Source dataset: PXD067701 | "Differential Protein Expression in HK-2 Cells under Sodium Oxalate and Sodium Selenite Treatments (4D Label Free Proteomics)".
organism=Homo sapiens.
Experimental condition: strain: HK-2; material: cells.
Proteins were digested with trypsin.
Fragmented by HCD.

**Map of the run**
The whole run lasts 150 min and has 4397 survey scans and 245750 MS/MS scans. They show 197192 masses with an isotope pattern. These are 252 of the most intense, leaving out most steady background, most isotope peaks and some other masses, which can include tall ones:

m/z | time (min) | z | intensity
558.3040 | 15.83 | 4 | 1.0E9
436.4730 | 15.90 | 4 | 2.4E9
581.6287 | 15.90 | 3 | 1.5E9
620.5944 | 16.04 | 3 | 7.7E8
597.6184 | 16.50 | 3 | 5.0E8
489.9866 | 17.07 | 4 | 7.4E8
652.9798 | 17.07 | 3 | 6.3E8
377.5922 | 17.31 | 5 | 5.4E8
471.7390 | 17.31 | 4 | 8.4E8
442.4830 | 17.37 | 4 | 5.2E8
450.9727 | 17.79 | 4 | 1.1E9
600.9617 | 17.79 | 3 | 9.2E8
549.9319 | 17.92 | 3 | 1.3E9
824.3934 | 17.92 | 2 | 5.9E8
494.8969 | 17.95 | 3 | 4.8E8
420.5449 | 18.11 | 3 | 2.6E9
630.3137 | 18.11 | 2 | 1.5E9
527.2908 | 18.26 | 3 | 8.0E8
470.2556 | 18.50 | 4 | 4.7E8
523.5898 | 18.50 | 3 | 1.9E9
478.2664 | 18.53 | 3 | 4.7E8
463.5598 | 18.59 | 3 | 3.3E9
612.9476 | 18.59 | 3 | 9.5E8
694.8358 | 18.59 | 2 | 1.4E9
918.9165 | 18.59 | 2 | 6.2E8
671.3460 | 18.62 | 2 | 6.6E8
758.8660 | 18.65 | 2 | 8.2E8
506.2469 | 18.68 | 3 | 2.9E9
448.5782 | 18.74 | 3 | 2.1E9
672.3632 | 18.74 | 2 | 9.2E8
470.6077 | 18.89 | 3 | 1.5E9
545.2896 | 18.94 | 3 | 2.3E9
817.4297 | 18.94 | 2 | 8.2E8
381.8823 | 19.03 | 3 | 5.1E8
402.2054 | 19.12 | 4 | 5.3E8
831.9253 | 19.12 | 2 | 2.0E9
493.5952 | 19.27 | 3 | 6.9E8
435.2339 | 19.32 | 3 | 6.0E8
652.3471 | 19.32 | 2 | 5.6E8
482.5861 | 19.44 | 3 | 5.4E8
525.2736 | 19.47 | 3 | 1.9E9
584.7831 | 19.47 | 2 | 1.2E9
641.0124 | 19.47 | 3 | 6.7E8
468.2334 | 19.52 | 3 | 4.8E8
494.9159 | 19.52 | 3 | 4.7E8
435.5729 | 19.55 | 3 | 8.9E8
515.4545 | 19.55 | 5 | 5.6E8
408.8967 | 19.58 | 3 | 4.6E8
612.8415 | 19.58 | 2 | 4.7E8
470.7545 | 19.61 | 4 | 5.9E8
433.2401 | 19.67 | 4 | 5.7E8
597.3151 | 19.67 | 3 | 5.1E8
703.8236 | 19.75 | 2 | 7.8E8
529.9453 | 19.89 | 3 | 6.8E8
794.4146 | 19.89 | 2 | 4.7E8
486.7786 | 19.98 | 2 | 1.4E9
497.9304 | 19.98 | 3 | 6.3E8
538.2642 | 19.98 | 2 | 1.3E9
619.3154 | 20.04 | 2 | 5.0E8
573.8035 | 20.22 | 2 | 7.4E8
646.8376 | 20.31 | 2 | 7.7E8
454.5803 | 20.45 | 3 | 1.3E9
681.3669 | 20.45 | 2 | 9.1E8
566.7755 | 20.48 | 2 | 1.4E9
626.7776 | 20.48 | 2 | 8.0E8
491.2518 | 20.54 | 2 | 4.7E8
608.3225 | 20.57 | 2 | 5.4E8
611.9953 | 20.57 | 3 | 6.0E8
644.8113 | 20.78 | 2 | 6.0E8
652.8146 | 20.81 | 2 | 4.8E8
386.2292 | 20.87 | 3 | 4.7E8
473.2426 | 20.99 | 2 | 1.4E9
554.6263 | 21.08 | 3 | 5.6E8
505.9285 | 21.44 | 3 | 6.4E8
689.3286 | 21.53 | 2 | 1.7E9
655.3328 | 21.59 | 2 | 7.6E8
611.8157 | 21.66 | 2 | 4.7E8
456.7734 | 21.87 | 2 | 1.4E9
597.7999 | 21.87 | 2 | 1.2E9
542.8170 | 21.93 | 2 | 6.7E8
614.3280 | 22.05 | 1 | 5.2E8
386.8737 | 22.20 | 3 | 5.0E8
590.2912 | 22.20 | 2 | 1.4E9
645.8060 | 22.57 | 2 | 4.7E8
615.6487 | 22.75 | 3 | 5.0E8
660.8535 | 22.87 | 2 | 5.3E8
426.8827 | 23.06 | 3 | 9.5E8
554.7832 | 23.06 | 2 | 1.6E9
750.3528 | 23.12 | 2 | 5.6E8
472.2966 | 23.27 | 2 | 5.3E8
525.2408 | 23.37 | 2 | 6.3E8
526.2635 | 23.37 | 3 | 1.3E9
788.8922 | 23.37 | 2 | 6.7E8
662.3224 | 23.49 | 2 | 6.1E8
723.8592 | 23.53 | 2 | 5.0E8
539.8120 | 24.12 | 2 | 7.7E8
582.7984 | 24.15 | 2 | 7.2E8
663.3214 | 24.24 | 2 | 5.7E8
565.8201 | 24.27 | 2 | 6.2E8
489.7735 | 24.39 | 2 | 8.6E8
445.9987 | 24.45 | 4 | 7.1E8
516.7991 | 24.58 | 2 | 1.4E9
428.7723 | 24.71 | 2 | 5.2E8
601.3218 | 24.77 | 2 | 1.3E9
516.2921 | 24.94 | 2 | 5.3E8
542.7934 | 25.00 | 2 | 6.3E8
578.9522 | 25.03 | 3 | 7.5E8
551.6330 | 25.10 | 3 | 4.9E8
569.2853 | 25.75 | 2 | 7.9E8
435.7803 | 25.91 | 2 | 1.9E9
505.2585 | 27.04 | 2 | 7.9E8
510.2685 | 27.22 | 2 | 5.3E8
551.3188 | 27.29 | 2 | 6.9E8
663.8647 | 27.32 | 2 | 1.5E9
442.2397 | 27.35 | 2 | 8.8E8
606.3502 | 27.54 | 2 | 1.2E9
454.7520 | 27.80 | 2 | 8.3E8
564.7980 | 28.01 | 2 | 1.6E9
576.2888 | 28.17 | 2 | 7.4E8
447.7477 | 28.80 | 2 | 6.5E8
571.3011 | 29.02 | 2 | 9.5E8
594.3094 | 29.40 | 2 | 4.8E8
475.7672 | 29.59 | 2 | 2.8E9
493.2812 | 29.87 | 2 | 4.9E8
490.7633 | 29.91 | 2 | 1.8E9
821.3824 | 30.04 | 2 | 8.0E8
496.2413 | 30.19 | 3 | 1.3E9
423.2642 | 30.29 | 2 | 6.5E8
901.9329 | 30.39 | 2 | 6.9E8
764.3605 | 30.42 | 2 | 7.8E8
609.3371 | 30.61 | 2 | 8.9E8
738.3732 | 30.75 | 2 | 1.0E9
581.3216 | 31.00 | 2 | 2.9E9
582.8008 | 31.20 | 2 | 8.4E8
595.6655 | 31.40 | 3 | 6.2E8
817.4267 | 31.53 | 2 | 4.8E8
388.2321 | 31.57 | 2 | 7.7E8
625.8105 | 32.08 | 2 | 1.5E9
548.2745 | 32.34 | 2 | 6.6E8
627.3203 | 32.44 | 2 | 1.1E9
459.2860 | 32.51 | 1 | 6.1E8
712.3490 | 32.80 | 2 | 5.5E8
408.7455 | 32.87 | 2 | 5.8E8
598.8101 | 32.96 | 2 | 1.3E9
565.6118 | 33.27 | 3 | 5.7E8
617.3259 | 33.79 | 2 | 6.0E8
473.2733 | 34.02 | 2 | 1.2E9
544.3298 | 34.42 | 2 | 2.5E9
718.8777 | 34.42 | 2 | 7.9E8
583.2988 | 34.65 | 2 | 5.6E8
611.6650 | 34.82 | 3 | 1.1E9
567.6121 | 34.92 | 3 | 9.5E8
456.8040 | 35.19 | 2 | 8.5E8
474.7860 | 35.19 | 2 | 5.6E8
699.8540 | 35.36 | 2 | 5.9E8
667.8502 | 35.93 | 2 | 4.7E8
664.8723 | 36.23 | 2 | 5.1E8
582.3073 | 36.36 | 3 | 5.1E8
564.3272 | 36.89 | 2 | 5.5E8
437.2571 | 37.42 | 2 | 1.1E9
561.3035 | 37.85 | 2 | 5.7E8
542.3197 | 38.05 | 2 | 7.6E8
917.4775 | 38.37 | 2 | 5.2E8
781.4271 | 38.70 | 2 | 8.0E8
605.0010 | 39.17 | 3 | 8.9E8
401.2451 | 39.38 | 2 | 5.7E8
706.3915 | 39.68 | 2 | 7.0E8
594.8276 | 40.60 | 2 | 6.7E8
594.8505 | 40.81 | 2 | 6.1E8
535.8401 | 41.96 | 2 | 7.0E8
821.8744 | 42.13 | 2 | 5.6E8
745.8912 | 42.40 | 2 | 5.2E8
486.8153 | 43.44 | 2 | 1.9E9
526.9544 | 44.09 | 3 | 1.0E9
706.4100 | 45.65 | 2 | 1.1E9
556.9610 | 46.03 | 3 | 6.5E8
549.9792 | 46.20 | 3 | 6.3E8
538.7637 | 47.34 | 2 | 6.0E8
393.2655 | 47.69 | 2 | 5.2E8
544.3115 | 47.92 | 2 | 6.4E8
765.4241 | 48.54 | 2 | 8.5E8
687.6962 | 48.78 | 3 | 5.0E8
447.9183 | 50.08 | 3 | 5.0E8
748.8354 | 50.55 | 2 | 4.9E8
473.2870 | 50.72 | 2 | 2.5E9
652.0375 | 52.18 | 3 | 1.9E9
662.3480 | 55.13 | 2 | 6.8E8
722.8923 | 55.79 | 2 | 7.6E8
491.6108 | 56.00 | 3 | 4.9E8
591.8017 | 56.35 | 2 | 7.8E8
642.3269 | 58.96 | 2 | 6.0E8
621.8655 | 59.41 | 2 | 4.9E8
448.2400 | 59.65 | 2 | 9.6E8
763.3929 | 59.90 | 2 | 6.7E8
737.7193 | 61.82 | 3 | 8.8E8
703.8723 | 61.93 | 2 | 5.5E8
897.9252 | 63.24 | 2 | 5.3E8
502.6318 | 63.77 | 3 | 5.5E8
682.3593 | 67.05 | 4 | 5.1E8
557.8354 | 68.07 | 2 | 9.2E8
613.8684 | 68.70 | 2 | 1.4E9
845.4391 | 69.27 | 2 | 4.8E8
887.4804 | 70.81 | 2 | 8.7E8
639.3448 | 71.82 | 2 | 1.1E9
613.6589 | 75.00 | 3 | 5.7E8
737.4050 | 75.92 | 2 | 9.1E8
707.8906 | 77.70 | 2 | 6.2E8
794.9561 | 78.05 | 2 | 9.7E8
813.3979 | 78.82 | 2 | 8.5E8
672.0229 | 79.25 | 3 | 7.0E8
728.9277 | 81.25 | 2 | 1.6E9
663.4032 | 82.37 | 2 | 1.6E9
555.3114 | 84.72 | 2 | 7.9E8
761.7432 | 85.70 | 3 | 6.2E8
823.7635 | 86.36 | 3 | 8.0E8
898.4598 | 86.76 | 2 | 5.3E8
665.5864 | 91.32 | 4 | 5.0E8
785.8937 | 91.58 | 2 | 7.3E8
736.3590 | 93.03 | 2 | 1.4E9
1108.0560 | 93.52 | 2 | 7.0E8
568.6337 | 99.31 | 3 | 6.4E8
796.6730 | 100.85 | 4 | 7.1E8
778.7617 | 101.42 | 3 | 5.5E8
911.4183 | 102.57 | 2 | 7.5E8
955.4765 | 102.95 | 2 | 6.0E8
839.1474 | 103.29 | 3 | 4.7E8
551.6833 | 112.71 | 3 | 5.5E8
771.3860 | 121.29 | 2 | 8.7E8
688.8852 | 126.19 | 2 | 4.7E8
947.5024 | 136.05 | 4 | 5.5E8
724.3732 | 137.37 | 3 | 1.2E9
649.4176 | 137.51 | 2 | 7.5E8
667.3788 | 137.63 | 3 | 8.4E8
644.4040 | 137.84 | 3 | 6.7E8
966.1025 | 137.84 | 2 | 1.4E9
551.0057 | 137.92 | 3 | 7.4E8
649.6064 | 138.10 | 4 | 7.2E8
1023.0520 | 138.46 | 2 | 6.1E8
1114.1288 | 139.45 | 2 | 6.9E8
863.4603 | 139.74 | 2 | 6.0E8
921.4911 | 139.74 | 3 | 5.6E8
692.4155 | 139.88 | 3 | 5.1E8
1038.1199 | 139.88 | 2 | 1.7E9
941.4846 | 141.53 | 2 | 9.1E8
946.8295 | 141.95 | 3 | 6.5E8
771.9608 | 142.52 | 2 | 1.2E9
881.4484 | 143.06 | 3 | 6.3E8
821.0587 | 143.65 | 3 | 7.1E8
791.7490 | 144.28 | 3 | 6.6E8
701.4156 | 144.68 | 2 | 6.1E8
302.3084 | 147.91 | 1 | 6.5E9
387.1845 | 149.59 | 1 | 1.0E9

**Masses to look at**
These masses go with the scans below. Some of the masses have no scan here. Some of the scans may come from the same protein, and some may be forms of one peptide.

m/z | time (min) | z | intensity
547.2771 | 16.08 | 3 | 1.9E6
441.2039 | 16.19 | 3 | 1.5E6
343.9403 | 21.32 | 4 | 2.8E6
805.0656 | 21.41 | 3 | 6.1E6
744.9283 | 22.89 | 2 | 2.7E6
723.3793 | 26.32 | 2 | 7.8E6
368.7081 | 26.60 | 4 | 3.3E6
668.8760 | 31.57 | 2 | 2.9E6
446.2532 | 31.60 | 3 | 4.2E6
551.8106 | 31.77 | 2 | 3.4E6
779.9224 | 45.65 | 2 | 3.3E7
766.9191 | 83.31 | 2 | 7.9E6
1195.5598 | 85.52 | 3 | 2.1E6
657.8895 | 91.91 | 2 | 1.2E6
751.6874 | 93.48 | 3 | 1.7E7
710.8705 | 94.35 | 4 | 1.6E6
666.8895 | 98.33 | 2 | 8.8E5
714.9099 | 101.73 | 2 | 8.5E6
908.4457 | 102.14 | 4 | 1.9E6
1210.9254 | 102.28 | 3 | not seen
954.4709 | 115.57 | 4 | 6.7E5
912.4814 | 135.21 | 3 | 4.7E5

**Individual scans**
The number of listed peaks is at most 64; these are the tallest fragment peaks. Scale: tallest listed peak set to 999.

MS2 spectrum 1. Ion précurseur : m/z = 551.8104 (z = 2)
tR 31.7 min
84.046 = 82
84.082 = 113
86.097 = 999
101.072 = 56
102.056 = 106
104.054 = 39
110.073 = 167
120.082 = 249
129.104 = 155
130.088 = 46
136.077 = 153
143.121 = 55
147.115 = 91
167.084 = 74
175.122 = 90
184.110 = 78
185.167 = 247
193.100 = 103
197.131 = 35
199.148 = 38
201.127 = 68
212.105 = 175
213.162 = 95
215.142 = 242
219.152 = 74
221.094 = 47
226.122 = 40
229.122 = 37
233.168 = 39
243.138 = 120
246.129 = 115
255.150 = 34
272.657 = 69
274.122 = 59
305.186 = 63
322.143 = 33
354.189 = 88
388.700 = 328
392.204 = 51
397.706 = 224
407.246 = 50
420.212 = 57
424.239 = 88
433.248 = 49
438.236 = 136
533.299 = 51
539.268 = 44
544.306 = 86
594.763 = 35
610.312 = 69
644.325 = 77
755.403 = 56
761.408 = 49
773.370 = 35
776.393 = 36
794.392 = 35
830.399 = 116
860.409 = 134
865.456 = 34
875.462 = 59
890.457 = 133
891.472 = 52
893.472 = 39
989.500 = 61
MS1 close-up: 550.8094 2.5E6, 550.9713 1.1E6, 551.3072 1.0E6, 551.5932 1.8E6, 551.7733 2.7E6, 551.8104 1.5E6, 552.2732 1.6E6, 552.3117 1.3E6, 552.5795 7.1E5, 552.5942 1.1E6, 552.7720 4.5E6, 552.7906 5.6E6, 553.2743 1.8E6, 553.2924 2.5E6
Assigned peaks: imm(E-H2O) 84.05 | imm(K-NH3) 84.08 | imm(L/I) 86.10 | imm(E) 102.06 | y1-H2O 129.10 | y1-NH3 130.09 | y1 147.12 | a2 185.17 | b2 213.16 | y3 305.19 | y4 420.21 | y5 533.30 | y7 761.41 | y8 890.46
Candidates, best first: {"IVEDIIDTGK": 0.95}

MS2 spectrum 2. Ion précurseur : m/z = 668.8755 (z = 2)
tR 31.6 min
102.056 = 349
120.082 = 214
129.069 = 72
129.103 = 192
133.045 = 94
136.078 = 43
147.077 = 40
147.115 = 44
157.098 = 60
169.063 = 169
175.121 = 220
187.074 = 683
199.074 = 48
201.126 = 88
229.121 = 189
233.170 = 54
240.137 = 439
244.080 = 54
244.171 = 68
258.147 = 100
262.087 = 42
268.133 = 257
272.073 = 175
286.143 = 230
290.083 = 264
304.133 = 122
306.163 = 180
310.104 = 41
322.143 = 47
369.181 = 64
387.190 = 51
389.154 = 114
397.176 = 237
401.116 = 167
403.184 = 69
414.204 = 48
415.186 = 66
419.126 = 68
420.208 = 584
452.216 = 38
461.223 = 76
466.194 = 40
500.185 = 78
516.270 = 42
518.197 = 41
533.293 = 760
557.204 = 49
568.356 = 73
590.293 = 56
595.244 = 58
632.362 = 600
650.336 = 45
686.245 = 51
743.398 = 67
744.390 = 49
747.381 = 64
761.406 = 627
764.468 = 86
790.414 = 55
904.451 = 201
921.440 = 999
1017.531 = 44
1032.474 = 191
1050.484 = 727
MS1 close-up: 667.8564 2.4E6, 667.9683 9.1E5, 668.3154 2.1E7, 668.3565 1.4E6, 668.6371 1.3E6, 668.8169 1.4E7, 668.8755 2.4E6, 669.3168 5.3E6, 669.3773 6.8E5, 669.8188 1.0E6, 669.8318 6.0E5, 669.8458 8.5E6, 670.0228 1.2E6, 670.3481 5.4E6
Assigned peaks: imm(E) 102.06 | y1-H2O 129.10 | y1 147.12 | b2-H2O 240.14 | y2 244.17 | b2 258.15 | b3-H2O 369.18 | b3 387.19 | y6 568.36 | y8 764.47
Candidates, best first: {"KEEWPVPGVAPK": 0.90}
Probably mixed in: EGVEC[+57.0215]EVINMR, charge 2, m/z 668.32; its peaks: y1 175.12 | b2 187.07 | b3 286.14 | y2 306.16 | b4 415.19 | y3 420.21 | y4 533.29 | y5 632.36 | y6 761.41 | y7 921.44 | y8 1050.48

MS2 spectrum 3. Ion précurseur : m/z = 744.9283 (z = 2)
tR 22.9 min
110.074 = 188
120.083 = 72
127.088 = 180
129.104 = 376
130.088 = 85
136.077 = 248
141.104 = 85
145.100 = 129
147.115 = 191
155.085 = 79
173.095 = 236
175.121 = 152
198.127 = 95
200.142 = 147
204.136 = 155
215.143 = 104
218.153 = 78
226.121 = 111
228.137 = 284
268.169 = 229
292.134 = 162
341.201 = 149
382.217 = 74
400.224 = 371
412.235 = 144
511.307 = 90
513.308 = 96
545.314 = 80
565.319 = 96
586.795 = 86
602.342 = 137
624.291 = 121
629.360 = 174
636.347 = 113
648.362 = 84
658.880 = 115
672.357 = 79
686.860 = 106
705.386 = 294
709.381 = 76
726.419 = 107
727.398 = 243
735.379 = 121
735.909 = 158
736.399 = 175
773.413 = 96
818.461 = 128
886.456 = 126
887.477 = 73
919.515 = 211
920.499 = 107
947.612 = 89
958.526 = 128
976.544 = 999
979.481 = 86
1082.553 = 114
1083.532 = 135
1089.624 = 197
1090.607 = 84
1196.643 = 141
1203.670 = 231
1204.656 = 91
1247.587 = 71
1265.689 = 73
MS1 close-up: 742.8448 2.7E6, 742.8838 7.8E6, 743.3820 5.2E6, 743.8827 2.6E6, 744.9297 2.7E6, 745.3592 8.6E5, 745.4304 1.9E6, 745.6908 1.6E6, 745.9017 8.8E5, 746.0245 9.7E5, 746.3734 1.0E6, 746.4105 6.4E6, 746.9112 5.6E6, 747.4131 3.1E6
Assigned peaks: imm(H) 110.07 | y1-H2O 129.10 | y1-NH3 130.09 | a2 145.10 | y1 147.12 | b2-H2O 155.09 | b2 173.10 | IN-CO internal 200.14 | y2 204.14 | IN internal 228.14 | b3-H2O 268.17 | y3 341.20 | b4-H2O 382.22 | b4 400.22 | y4 412.24 | y5 511.31 | b5 513.31 | y11^2+ 545.31 | y12^2+ 602.34 | y6 648.36 | y13^2+ 658.88 | y7 705.39 | prec-H2O^2+ 735.91 | prec-NH3^2+ 736.40 | y8 818.46 | y9 919.52 | y10-H2O 958.53 | y10 976.54 | y11 1089.62 | y12 1203.67
Candidates, best first: {"ATINIGTIGHVAHGK": 0.99}

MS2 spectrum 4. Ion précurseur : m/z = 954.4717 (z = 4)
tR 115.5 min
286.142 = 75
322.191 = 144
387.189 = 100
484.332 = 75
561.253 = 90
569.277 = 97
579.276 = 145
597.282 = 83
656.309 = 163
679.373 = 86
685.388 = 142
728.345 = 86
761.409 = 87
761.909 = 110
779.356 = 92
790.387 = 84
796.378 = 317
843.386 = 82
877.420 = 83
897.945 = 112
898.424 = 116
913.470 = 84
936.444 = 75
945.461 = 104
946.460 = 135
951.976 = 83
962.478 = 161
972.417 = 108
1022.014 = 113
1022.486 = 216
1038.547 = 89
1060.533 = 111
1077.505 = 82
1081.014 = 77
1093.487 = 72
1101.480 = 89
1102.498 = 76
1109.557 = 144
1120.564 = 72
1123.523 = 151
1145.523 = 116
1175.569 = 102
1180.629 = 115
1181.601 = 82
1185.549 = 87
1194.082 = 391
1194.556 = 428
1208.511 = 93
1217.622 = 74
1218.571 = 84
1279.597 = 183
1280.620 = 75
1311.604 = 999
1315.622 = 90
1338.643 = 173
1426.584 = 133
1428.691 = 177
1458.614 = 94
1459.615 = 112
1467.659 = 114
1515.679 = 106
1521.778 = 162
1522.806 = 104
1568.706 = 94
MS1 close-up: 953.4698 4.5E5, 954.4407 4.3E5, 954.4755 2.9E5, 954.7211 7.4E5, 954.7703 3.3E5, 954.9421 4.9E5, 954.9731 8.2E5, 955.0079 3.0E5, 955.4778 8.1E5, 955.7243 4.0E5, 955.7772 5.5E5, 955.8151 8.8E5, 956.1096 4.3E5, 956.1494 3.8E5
Assigned peaks: y20^3+ 796.38 | y16^2+ 951.98 | y18^2+ 1081.01 | b11 1145.52 | y20-NH3^2+ 1185.55 | y20^2+ 1194.08 | y10 1217.62 | b13 1315.62 | b14 1428.69
Candidates, best first: {"MGGEDDELKGLLGLPEEETELDNLTEFNTAHNKR": 0.60}

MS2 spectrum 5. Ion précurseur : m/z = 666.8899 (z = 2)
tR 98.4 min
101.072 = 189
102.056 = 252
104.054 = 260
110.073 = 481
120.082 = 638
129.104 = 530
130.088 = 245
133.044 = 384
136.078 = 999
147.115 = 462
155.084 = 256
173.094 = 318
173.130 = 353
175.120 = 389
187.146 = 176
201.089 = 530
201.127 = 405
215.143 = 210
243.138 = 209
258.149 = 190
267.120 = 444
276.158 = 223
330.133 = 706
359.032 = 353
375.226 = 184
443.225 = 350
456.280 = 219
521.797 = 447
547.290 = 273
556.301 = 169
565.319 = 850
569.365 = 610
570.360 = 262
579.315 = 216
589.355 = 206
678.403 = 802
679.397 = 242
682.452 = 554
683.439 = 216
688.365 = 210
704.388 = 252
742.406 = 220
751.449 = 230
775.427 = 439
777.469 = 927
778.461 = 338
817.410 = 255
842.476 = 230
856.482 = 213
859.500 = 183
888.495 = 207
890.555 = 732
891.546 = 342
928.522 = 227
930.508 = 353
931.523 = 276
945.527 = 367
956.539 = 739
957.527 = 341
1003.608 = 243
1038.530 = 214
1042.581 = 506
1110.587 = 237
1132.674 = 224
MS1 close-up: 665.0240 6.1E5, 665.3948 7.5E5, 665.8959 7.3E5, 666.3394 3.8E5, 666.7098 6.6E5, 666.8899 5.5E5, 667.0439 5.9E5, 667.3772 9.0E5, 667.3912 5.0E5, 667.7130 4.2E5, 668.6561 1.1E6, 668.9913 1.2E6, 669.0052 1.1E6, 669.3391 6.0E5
Assigned peaks: imm(E) 102.06 | imm(Y) 136.08 | a2 173.09 | y1 175.12 | b2 201.09 | b3 330.13 | b5 556.30 | y5 565.32 | y6 678.40 | y7 777.47 | y8 890.56 | y10 1132.67
Candidates, best first: {"AEEILVLGGYLR": 0.99}

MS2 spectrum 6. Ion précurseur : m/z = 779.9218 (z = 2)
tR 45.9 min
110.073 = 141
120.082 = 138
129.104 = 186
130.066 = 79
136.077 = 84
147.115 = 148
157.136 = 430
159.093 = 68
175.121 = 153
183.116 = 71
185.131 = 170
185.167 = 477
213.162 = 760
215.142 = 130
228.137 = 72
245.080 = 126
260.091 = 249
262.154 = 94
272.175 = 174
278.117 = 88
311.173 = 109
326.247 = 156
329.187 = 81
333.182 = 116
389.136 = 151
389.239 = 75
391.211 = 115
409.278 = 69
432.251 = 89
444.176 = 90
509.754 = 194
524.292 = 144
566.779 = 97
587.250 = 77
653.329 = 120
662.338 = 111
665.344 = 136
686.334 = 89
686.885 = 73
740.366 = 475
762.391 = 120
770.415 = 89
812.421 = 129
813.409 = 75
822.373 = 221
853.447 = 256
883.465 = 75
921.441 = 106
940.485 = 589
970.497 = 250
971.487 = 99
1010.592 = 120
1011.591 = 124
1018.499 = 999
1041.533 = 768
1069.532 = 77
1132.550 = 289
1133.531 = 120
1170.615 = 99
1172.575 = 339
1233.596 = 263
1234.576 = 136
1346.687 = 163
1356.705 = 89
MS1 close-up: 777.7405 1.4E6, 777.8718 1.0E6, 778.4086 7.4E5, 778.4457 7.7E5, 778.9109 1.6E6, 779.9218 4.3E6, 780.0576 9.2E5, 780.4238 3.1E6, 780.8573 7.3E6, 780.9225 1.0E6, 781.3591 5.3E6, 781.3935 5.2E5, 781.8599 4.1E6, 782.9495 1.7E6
Assigned peaks: y1-H2O 129.10 | y1 147.12 | a2 185.17 | b2 213.16 | NPV internal 311.17 | b3 326.25 | LTN internal 329.19 | y3 333.18 | b4-H2O 409.28 | y4 432.25 | y9^2+ 509.75 | y10^2+ 566.78 | y6 662.34 | y12-NH3^2+ 665.34 | y7 822.37 | y8 921.44 | y9 1018.50 | y10 1132.55 | y11 1233.60 | y12 1346.69
Candidates, best first: {"IVLTNPVC[+57.0215]TEVGEK": 0.99}
Probably mixed in: AIEEGVNHMWTVSAFQQHPR, charge 3, m/z 779.72; its peaks: y1 175.12 | b2 185.13 | y2 272.18 | y6 812.42 | y7 883.47 | y8 970.50 | y10 1170.62 | y11 1356.71

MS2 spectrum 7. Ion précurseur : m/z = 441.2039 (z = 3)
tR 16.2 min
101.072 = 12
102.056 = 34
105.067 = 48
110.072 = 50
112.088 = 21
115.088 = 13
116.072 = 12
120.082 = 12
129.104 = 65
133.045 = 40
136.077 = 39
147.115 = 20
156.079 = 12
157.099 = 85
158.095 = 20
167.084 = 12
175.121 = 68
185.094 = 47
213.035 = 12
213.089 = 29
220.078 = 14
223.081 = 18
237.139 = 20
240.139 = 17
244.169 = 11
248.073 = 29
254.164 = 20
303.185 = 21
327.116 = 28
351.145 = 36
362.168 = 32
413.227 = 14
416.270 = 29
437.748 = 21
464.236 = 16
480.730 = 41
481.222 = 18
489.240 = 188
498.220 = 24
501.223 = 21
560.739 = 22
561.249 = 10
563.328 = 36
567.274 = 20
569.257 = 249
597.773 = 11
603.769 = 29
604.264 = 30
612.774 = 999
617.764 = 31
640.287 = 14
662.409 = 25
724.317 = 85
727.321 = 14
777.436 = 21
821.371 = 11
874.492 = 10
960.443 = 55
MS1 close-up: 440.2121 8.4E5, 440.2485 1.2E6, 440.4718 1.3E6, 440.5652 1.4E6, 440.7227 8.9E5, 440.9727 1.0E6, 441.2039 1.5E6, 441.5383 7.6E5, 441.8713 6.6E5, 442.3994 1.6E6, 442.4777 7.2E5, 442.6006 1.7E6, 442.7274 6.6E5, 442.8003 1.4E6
Assigned peaks: imm(E) 102.06 | imm(R-NH3) 112.09 | imm(C(cam)) 133.05 | imm(Y) 136.08 | a2 157.10 | y1-NH3 158.10 | b2-H2O 167.08 | y1 175.12 | b2 185.09 | SC[+57.0215]-CO internal 220.08 | SC[+57.0215] internal 248.07 | PR internal 254.16 | b3-H2O 327.12 | y7-NH3^2+ 480.73 | y7^2+ 489.24 | y3 498.22 | y8-NH3^2+ 560.74 | y8^2+ 569.26 | y9-H2O^2+ 603.77 | y9-NH3^2+ 604.26 | y9^2+ 612.77 | y5 724.32 | y7-NH3 960.44
Candidates, best first: {"PSC[+57.0215]PRPEC[+57.0215]YR": 0.99}

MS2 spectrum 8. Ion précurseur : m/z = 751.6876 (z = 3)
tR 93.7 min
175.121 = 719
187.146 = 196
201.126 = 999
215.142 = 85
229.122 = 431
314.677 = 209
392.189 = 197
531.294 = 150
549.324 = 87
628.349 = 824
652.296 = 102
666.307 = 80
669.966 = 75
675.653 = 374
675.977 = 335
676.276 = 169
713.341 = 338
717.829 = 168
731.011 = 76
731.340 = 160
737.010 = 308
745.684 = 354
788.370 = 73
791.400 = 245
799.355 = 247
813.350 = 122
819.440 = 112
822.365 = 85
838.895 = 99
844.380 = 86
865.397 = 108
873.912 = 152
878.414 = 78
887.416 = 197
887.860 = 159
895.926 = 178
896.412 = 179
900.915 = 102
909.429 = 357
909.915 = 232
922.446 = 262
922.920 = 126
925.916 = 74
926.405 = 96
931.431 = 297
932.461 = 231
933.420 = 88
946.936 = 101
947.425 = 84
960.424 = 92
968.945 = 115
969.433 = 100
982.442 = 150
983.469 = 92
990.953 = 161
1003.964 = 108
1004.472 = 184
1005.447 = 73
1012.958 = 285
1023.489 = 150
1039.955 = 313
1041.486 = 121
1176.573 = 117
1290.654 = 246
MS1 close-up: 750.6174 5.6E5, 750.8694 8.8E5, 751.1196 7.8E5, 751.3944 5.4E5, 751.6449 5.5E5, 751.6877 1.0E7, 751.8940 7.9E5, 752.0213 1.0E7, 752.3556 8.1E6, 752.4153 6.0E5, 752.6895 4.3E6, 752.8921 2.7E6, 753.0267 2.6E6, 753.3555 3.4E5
Assigned peaks: no assignments
Candidates, best first: none found

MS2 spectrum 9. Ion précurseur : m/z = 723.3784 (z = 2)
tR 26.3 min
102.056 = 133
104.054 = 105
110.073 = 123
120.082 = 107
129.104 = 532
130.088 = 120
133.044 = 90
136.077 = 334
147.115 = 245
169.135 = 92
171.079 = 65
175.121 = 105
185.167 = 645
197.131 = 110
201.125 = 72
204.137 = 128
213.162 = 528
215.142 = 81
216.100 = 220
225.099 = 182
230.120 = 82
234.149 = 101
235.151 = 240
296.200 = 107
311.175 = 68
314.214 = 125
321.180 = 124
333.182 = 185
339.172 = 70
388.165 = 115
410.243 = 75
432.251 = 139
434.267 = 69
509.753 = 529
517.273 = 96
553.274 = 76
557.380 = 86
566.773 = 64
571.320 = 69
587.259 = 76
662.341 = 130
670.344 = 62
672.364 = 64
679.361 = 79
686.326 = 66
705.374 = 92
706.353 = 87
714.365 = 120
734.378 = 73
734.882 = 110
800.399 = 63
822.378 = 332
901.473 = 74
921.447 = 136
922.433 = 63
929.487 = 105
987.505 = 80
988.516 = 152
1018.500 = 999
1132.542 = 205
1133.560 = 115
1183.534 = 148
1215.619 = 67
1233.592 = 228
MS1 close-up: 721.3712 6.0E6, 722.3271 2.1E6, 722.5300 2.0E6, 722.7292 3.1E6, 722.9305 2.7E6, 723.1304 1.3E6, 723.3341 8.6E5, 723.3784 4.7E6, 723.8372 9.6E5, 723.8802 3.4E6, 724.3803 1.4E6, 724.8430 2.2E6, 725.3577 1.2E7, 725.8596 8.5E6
Compared with scan 6, the neutral mass is about 113.09 Da lighter. Recurring here: that scan's y6, y7, y8, y9, y9^2+, y10, y10^2+ and y11. Moved by the same mass: scan 6's b3 to 213.16 (b2 here).
Assigned peaks: imm(E) 102.06 | y1-H2O 129.10 | y1-NH3 130.09 | imm(C(cam)) 133.04 | y1 147.12 | PV-CO internal 169.14 | a2 185.17 | PV internal 197.13 | b2 213.16 | LT internal 215.14 | TN internal 216.10 | b3-H2O 296.20 | NPV internal 311.18 | b3 314.21 | y3 333.18 | b4-H2O 410.24 | y4 432.25 | y9^2+ 509.75 | y10^2+ 566.77 | PVC[+57.0215]TE internal 587.26 | y6 662.34 | PVC[+57.0215]TEV internal 686.33 | prec-H2O^2+ 714.37 | y7 822.38 | y8 921.45 | y9 1018.50 | y10 1132.54 | y11 1233.59
Candidates, best first: {"VLTNPVC[+57.0215]TEVGEK": 0.99}

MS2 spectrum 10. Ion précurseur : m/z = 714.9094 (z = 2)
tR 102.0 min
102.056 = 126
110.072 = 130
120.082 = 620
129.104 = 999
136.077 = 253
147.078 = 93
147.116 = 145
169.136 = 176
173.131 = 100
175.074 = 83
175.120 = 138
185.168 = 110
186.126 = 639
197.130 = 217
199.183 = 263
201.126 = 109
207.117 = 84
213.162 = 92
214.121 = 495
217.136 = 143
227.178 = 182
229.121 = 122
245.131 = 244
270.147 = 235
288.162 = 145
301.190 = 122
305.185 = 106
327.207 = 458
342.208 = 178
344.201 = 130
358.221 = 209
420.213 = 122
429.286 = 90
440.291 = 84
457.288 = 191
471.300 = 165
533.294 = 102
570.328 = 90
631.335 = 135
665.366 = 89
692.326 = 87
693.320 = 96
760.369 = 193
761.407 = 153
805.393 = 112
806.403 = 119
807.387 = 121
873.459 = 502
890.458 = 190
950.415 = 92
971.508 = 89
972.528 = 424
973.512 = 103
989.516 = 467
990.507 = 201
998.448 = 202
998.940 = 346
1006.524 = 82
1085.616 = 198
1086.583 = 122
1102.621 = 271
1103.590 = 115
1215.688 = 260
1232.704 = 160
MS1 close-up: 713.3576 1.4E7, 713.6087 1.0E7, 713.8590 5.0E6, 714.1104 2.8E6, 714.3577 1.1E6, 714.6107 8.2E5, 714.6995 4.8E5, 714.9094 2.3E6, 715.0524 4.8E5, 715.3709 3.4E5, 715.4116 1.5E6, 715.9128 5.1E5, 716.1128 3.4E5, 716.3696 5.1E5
Relative to scan 1, this peptide measures about 326.20 Da heavier. Shared peaks include that scan's y1, y3, y4, y5, y7 and y8.
Assigned peaks: imm(E) 102.06 | y1-H2O 129.10 | y1 147.12 | a2 186.13 | b2 214.12 | y3-NH3 288.16 | y3 305.19 | b3 327.21 | IVE internal 342.21 | y4 420.21 | b4 440.29 | y5 533.29 | y7 761.41 | y8 890.46 | y9-H2O 971.51 | y9 989.52 | y10 1102.62 | y11 1215.69
Candidates, best first: {"NVLIVEDIIDTGK": 0.99}

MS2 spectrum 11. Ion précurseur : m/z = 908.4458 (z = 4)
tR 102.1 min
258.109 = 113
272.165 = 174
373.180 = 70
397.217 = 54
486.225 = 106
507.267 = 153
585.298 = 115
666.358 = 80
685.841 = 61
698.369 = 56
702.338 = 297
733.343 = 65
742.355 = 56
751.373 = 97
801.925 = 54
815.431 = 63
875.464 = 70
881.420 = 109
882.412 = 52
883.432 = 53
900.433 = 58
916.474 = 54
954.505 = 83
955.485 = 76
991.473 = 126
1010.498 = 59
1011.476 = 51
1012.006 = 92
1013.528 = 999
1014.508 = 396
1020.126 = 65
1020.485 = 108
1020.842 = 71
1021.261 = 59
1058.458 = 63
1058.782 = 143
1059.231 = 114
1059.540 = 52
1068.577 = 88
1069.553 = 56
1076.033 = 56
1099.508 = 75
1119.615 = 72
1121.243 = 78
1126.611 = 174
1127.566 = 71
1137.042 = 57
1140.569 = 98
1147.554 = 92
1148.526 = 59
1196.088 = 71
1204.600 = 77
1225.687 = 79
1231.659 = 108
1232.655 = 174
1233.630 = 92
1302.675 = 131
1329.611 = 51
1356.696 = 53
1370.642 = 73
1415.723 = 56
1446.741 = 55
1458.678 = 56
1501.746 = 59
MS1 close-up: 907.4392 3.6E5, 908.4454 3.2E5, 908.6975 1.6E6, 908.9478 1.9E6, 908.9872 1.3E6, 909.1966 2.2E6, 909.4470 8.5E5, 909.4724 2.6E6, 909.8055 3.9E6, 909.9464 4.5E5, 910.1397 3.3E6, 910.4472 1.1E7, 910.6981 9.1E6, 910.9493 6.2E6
Assigned peaks: b3 272.17 | y8 881.42 | y19-H2O^2+ 1020.49 | y21-H2O^2+ 1099.51 | y22^2+ 1137.04
Candidates, best first: {"SALWDSGLDYLHGTGHGVGSFLNVHEGPC[+57.0215]GISYK": 0.60}

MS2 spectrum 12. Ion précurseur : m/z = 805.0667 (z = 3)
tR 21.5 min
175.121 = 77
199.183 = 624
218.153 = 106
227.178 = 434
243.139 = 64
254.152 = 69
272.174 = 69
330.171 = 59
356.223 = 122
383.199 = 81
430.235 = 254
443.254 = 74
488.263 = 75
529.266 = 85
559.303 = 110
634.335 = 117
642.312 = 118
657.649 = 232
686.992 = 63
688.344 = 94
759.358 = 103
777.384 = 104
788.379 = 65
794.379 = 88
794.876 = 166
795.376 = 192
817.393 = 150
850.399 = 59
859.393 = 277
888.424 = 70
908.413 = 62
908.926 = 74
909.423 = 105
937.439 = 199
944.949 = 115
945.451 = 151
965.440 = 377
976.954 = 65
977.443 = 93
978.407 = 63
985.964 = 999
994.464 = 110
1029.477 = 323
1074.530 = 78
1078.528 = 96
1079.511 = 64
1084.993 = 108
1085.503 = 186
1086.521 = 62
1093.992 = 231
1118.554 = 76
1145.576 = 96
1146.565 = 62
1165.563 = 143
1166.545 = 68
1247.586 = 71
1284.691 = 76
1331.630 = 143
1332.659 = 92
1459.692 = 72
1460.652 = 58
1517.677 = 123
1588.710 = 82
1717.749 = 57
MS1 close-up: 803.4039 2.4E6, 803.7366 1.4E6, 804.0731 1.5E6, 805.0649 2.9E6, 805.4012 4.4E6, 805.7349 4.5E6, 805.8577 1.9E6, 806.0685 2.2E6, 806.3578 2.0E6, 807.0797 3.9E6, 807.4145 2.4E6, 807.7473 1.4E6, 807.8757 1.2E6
Assigned peaks: y1 175.12 | a2 199.18 | b2 227.18 | LE internal 243.14 | PGV internal 254.15 | LES internal 330.17 | b3 356.22 | PGVE internal 383.20 | b4 443.25 | y5 488.26 | y6 559.30 | y7 688.34 | y15^2+ 759.36 | y16^2+ 794.88 | y16^2+ iso1 795.38 | y8 817.39 | y17-H2O^2+ 850.40 | y17^2+ 859.39 | y18^2+ 908.93 | y18^2+ iso1 909.42 | y19^2+ 937.44 | y20-H2O^2+ 976.95 | y20-NH3^2+ 977.44 | y20^2+ 985.96 | y21^2+ 1029.48 | y10 1074.53 | y22-H2O^2+ 1084.99 | y22-NH3^2+ 1085.50 | y22^2+ 1093.99 | y11 1145.58 | y13 1331.63 | y14 1460.65 | y15 1517.68 | y16 1588.71
Candidates, best first: {"LLESPGVEAGEGEAEKEEAGAQGR": 0.99}

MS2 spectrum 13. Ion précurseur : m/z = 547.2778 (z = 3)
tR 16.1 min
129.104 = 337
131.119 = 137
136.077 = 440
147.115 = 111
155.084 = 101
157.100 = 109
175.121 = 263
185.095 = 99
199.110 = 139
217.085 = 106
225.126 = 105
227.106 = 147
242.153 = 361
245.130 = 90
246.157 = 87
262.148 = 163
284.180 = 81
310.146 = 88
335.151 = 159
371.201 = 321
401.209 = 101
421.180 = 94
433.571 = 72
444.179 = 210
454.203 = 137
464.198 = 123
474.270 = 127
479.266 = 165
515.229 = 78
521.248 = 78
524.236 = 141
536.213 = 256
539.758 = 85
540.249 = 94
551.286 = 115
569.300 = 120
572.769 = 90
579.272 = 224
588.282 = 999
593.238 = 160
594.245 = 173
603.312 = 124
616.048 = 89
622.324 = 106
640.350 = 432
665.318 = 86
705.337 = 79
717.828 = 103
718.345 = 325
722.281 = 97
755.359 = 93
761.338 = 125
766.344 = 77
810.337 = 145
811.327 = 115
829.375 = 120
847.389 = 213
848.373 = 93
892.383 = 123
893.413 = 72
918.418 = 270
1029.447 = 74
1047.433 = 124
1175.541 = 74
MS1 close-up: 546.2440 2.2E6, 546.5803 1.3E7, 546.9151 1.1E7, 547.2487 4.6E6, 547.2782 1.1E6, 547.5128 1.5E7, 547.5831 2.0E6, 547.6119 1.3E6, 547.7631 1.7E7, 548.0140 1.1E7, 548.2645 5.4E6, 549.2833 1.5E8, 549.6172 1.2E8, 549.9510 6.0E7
Assigned peaks: y1 175.12 | y2 246.16 | y4 474.27 | b5-NH3 479.27 | y9-H2O^2+ 515.23 | y9^2+ 524.24 | y10^2+ 572.77 | y5 603.31 | y6 718.35 | y7-H2O 829.38 | y7 847.39 | y8 918.42 | y9-H2O 1029.45
Candidates, best first: {"QKAPAPEAEDEEVAR": 0.99}

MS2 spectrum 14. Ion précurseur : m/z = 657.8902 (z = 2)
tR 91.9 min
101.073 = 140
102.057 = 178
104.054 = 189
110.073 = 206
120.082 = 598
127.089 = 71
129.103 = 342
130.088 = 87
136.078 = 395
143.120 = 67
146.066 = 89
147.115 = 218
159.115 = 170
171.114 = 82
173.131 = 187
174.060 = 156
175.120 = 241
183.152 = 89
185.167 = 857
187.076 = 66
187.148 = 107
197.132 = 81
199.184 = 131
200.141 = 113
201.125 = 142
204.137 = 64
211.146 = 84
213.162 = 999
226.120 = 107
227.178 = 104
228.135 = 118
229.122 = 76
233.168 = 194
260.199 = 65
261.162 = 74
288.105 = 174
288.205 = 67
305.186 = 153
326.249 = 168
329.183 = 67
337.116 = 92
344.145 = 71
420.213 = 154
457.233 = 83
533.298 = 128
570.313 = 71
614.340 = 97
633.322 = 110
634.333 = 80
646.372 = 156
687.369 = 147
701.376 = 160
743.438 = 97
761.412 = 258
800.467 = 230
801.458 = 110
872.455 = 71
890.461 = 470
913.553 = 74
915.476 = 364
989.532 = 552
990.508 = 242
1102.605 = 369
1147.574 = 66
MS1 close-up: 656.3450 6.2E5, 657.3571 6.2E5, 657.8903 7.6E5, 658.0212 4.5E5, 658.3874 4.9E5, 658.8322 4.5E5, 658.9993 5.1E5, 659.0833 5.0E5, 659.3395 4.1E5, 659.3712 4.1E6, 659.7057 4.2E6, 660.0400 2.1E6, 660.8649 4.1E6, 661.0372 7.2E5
Compared with scan 10, this peptide measures about 114.04 Da lighter. Shared peaks include scan 10's y1, y3, y4, y5, y7, y8, y9 and y10. Shifted by that mass: that scan's b3 to 213.16 (b2 here), b4 to 326.25 (b3 here).
Assigned peaks: imm(E) 102.06 | y1-H2O 129.10 | y1-NH3 130.09 | y1 147.12 | a2 185.17 | y2 204.14 | b2 213.16 | y3 305.19 | b3 326.25 | y4 420.21 | IVED internal 457.23 | y5 533.30 | y7 761.41 | y8-H2O 872.46 | y8 890.46 | y9 989.53 | y10 1102.61
Candidates, best first: {"VLIVEDIIDTGK": 0.99}

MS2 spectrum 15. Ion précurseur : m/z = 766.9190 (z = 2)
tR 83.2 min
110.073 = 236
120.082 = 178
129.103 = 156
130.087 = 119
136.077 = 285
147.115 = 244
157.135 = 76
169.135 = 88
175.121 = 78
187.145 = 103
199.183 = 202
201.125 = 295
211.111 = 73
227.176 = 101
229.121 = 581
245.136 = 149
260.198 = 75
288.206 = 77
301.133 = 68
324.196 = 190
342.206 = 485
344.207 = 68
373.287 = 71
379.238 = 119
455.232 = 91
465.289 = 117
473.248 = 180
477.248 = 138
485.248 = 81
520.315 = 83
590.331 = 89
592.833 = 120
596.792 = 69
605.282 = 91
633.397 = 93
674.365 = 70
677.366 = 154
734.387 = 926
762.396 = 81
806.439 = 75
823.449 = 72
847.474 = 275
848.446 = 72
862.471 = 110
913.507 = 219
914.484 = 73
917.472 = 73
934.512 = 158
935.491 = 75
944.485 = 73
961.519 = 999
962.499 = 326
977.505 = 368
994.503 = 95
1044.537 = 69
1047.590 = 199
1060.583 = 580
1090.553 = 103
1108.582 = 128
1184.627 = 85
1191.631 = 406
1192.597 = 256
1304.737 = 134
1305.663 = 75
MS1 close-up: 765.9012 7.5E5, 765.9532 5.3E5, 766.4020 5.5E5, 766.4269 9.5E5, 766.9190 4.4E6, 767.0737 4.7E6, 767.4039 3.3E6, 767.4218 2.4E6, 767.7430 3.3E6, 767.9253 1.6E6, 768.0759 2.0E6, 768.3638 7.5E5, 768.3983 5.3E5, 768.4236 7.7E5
Assigned peaks: y1 175.12 | a2 201.13 | b2-H2O 211.11 | b2 229.12 | LM internal 245.14 | b3-H2O 324.20 | b3 342.21 | VLM internal 344.21 | b4 473.25 | y5 477.25 | y6 590.33 | y7 677.37 | y8 734.39 | y9 847.47 | y10-NH3 944.49 | y10 961.52 | y11 1060.58 | y12 1191.63
Candidates, best first: {"EVLMVNIGSLSTGGR": 0.99}

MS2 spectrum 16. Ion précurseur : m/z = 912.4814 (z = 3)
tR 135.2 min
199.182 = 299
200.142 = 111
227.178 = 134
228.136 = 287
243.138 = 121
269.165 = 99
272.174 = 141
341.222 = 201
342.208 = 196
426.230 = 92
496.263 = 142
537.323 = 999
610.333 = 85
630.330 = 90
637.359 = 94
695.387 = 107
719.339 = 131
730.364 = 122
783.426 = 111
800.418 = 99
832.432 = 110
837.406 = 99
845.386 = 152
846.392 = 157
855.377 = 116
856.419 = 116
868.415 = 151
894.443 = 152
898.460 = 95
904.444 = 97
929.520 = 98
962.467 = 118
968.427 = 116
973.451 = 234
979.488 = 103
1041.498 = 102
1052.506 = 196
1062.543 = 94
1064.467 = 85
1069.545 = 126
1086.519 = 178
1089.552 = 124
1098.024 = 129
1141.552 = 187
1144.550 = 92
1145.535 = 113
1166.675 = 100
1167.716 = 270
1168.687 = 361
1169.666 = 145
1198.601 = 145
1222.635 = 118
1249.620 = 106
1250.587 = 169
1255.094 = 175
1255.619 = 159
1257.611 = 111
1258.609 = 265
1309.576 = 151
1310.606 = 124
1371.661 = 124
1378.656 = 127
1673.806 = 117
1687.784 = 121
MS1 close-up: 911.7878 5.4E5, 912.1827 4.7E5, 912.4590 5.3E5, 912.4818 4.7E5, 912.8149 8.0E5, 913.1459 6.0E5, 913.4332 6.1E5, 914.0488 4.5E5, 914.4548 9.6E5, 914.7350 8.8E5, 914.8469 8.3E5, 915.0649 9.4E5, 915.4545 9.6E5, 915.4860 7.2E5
Assigned peaks: a2 199.18 | b2 227.18 | b3 341.22 | y6-NH3 800.42 | y16^2+ 962.47 | y19^2+ 1098.02 | y20^2+ 1141.55 | y22^2+ 1255.09 | y10 1309.58 | y14 1687.78
Candidates, best first: {"IINLSSLAHVAGHIDFDDLNWQTR": 0.90}

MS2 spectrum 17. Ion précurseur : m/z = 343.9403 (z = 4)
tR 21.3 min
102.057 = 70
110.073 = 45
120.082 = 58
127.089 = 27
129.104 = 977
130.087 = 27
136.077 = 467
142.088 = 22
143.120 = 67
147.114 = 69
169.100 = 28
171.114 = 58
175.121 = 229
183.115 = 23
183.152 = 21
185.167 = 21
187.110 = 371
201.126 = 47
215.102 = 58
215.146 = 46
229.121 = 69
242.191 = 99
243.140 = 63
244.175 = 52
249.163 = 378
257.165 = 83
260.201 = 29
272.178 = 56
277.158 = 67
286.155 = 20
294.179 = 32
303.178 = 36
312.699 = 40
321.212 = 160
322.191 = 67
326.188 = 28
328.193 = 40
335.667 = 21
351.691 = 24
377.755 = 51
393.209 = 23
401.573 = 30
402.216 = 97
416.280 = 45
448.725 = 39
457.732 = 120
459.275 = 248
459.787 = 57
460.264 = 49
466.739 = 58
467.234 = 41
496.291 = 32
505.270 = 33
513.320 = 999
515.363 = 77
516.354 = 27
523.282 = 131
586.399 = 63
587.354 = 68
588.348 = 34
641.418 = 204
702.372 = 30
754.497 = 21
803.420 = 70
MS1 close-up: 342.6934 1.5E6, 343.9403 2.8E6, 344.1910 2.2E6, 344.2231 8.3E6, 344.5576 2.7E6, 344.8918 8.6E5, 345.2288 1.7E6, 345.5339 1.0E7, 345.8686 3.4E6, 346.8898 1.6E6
Assigned peaks: imm(E) 102.06 | imm(H) 110.07 | imm(F) 120.08 | y1 175.12 | a2 201.13 | b2 229.12 | y4^2+ 294.18 | y2 322.19 | b3 328.19 | y5^2+ 351.69 | y6-H2O^2+ 393.21 | y6^2+ 402.22 | y7-H2O^2+ 457.73 | y7^2+ 466.74 | y8^2+ 523.28 | y5 702.37 | y6 803.42
Candidates, best first: {"IDVLETDKHFR": 0.99}

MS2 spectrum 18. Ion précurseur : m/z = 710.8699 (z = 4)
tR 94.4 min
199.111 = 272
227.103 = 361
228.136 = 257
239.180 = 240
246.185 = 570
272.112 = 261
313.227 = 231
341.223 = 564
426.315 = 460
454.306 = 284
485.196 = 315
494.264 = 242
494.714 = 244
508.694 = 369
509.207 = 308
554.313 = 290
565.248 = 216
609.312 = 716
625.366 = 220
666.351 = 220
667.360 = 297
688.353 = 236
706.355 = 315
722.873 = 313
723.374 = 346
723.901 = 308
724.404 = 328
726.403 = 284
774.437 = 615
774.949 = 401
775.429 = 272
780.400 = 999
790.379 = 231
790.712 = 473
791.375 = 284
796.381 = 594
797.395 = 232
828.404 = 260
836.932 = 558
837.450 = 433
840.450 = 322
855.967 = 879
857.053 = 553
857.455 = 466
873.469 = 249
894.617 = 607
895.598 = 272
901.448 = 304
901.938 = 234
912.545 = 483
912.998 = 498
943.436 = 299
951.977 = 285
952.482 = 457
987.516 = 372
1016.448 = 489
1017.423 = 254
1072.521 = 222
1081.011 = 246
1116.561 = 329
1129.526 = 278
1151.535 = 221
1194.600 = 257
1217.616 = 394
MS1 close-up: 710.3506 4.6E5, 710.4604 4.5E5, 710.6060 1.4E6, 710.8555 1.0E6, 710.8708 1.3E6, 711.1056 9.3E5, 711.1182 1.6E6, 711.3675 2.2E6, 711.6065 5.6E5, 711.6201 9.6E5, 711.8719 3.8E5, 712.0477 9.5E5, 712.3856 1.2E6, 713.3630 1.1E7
Assigned peaks: a4 313.23 | b4 341.22 | b5 454.31 | y8^2+ 494.26 | y4 554.31 | y10^2+ 609.31 | y5 625.37 | prec-H2O^4+ 706.36 | y12^2+ 722.87 | y12^2+ iso1 723.37 | y6 726.40 | y13^2+ 780.40 | y20^3+ 796.38 | y14-NH3^2+ 828.40 | y14^2+ 836.93 | y7 840.45 | y15^2+ 901.45 | y16^2+ 951.98 | y16^2+ iso1 952.48 | y8 987.52 | y18-NH3^2+ 1072.52 | y18^2+ 1081.01 | y9 1116.56 | y10 1217.62
Candidates, best first: {"GLLGLPEEETELDNLTEFNTAHNKR": 0.99}

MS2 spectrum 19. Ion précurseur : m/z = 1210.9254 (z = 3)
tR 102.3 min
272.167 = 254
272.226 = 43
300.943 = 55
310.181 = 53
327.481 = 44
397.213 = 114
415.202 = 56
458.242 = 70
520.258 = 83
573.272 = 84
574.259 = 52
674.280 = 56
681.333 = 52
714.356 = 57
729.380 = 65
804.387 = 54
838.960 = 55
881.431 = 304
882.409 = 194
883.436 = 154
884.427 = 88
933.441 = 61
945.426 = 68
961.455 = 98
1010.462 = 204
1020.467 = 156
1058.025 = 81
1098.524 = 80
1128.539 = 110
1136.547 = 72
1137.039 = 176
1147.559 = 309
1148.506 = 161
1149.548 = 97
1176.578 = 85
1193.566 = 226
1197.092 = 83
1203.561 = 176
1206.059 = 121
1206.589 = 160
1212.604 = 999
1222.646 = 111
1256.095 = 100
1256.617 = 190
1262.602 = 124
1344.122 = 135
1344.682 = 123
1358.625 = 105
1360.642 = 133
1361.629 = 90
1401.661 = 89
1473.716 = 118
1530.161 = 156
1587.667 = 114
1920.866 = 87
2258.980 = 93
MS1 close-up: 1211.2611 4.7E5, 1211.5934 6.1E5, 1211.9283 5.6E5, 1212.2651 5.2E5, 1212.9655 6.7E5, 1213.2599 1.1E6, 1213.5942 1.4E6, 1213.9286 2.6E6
Assigned peaks: y2 310.18 | y3 397.21 | LWD internal 415.20 | b4 458.24 | b5 573.27 | y10^2+ 574.26 | y8 881.43 | b9 945.43 | y9 1010.46 | y20^2+ 1058.03 | y22-NH3^2+ 1128.54 | y22^2+ 1137.04 | b11-H2O 1203.56 | b12 1358.63 | y12 1360.64 | y13 1473.72
Candidates, best first: {"SALWDSGLDYLHGTGHGVGSFLNVHEGPC[+57.0215]GISYK": 0.90}

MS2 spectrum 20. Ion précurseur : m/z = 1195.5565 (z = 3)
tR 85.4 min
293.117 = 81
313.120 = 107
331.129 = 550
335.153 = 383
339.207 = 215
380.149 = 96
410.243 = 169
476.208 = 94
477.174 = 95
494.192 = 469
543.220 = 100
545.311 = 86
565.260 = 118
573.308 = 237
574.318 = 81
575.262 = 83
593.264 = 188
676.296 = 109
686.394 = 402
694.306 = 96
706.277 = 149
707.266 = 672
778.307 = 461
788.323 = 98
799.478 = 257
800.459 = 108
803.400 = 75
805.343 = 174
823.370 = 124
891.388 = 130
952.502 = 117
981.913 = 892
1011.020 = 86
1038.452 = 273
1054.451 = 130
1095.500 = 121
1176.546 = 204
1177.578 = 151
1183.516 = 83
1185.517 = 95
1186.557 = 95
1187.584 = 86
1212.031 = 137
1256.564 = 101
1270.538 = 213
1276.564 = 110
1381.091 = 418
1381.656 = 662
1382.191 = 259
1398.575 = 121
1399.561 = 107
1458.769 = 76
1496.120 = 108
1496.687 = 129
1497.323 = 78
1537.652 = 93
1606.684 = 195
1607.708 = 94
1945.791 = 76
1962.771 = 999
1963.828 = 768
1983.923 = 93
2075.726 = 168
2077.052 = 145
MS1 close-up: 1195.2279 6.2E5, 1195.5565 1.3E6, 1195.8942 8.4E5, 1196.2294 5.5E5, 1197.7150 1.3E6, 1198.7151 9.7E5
Assigned peaks: EY internal 293.12 | b3-H2O 313.12 | b3 331.13 | y2 335.15 | SEY internal 380.15 | b4-NH3 477.17 | b4 494.19 | b5-H2O 575.26 | b5 593.26 | b6-H2O 676.30 | b6 694.31 | y5 707.27 | y6 778.31 | b7-H2O 805.34 | y7 891.39 | y17^2+ 981.91 | y18^2+ 1038.45 | y8 1054.45 | y20^2+ 1176.55 | y9 1183.52 | y21^2+ 1212.03 | y10 1270.54 | y22^2+ 1276.56 | y24^2+ 1381.66 | y11 1398.58 | y26^2+ 1496.69 | y13 1606.68 | y17-NH3 1945.79 | y17 1962.77
Candidates, best first: {"NSEYVTEPIQ[+0.9840]AYIIPSGDAHQSEYIAPC[+57.0215]DC[+57.0215]R": 0.95}

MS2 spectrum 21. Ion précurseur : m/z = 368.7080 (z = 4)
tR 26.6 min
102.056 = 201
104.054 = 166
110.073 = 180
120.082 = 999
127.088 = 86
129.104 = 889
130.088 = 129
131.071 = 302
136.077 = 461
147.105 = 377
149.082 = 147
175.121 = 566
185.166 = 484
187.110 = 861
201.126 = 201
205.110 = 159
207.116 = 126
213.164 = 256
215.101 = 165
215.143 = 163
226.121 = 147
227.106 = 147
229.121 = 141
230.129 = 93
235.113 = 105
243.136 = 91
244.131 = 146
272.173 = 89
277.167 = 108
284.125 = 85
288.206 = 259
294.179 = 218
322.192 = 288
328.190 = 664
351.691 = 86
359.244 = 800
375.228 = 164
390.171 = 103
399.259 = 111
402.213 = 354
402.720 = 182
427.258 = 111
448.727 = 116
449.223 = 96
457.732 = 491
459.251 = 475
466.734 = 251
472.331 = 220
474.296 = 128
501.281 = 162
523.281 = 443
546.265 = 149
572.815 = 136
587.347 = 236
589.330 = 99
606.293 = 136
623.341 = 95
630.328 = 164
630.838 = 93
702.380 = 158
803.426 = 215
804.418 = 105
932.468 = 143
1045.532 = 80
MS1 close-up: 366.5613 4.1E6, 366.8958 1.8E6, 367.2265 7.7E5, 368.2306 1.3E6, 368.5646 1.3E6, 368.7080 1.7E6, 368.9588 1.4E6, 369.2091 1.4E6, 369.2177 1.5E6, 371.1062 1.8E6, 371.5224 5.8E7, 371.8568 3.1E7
Against scan 17, the neutral mass is about 99.07 Da heavier. The peaks in common include that scan's y2, y4^2+, y5, y5^2+, y6, y6^2+, y7^2+ and y8^2+. Moved by the same mass: scan 17's b2 to 328.19 (b3 here), b3 to 427.26 (b4 here).
Assigned peaks: imm(E) 102.06 | imm(H) 110.07 | imm(F) 120.08 | y1 175.12 | a2 185.17 | ID-CO internal 201.13 | b2 213.16 | LE-CO internal 215.14 | ID internal 229.12 | y3^2+ 230.13 | LE internal 243.14 | DK internal 244.13 | y4^2+ 294.18 | y2 322.19 | b3 328.19 | y5^2+ 351.69 | y6^2+ 402.21 | b4 427.26 | y7-H2O^2+ 457.73 | y3 459.25 | y7^2+ 466.73 | y8^2+ 523.28 | y9^2+ 572.82 | y4 587.35 | y10^2+ 630.33 | y5 702.38 | y6 803.43 | y7 932.47
Candidates, best first: {"VIDVLETDKHFR": 0.99}

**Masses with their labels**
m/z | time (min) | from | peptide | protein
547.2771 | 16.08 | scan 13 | QKAPAPEAEDEEVAR | RDH13
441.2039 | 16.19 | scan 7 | PSC[+57.0215]PRPEC[+57.0215]YR | EIF2S3 (or a close relative)
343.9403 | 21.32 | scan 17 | IDVLETDKHFR | NUCB2
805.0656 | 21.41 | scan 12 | LLESPGVEAGEGEAEKEEAGAQGR | PPP1R18
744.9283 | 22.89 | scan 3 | ATINIGTIGHVAHGK | EIF2S3 (or a close relative)
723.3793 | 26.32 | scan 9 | VLTNPVC[+57.0215]TEVGEK | EIF2S3 (or a close relative)
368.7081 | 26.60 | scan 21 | VIDVLETDKHFR | NUCB2
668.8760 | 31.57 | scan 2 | KEEWPVPGVAPK | PPP1R18
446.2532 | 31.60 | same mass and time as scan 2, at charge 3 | KEEWPVPGVAPK | PPP1R18
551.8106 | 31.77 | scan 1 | IVEDIIDTGK | HPRT1
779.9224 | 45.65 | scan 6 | IVLTNPVC[+57.0215]TEVGEK | EIF2S3 (or a close relative)
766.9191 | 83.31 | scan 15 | EVLMVNIGSLSTGGR | EIF2S3 (or a close relative)
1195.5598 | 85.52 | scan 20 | NSEYVTEPIQ[+0.9840]AYIIPSGDAHQSEYIAPC[+57.0215]DC[+57.0215]R | XPNPEP1
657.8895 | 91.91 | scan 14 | VLIVEDIIDTGK | HPRT1
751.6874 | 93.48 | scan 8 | no label | -
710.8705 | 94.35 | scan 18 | GLLGLPEEETELDNLTEFNTAHNKR | PPP1R8
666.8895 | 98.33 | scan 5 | AEEILVLGGYLR | PPP1R18
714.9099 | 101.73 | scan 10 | NVLIVEDIIDTGK | HPRT1
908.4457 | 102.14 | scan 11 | SALWDSGLDYLHGTGHGVGSFLNVHEGPC[+57.0215]GISYK (uncertain) | XPNPEP1, if the peptide is right
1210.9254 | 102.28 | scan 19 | SALWDSGLDYLHGTGHGVGSFLNVHEGPC[+57.0215]GISYK | XPNPEP1
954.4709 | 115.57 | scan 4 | MGGEDDELKGLLGLPEEETELDNLTEFNTAHNKR (uncertain) | PPP1R8, if the peptide is right
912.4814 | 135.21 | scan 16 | IINLSSLAHVAGHIDFDDLNWQTR | RDH13

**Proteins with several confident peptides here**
- Scans 1, 10 and 14: 3 peptides of Hypoxanthine-guanine phosphoribosyltransferase (HPRT1, P00492). These scans cover residues 129-141 of its 218 residues.
- Scans 2, 5 and 12: 3 peptides of Phostensin (PPP1R18, Q6NYC8). These scans cover residues 279-290, 365-388 and 509-520 of its 613 residues.
- Scans 3, 6, 7, 9 and 15: 5 peptides of Eukaryotic translation initiation factor 2 subunit 3 (EIF2S3, P41091). These scans cover residues 40-54, 94-103, 402-416 and 427-440 of its 472 residues. Each could also come from a close relative.
- Scans 13 and 16: 2 peptides of Retinol dehydrogenase 13 (RDH13, Q8NBN7). These scans cover residues 169-192 and 293-307 of its 331 residues.
- Scans 17 and 21: 2 peptides of Nucleobindin-2 (NUCB2, P80303). These scans cover residues 61-72 of its 420 residues.
- Scans 19 and 20: 2 peptides of Xaa-Pro aminopeptidase 1 (XPNPEP1, Q9NQW7). These scans cover residues 19-49 and 474-507 of its 623 residues. Scan 11 may belong here too.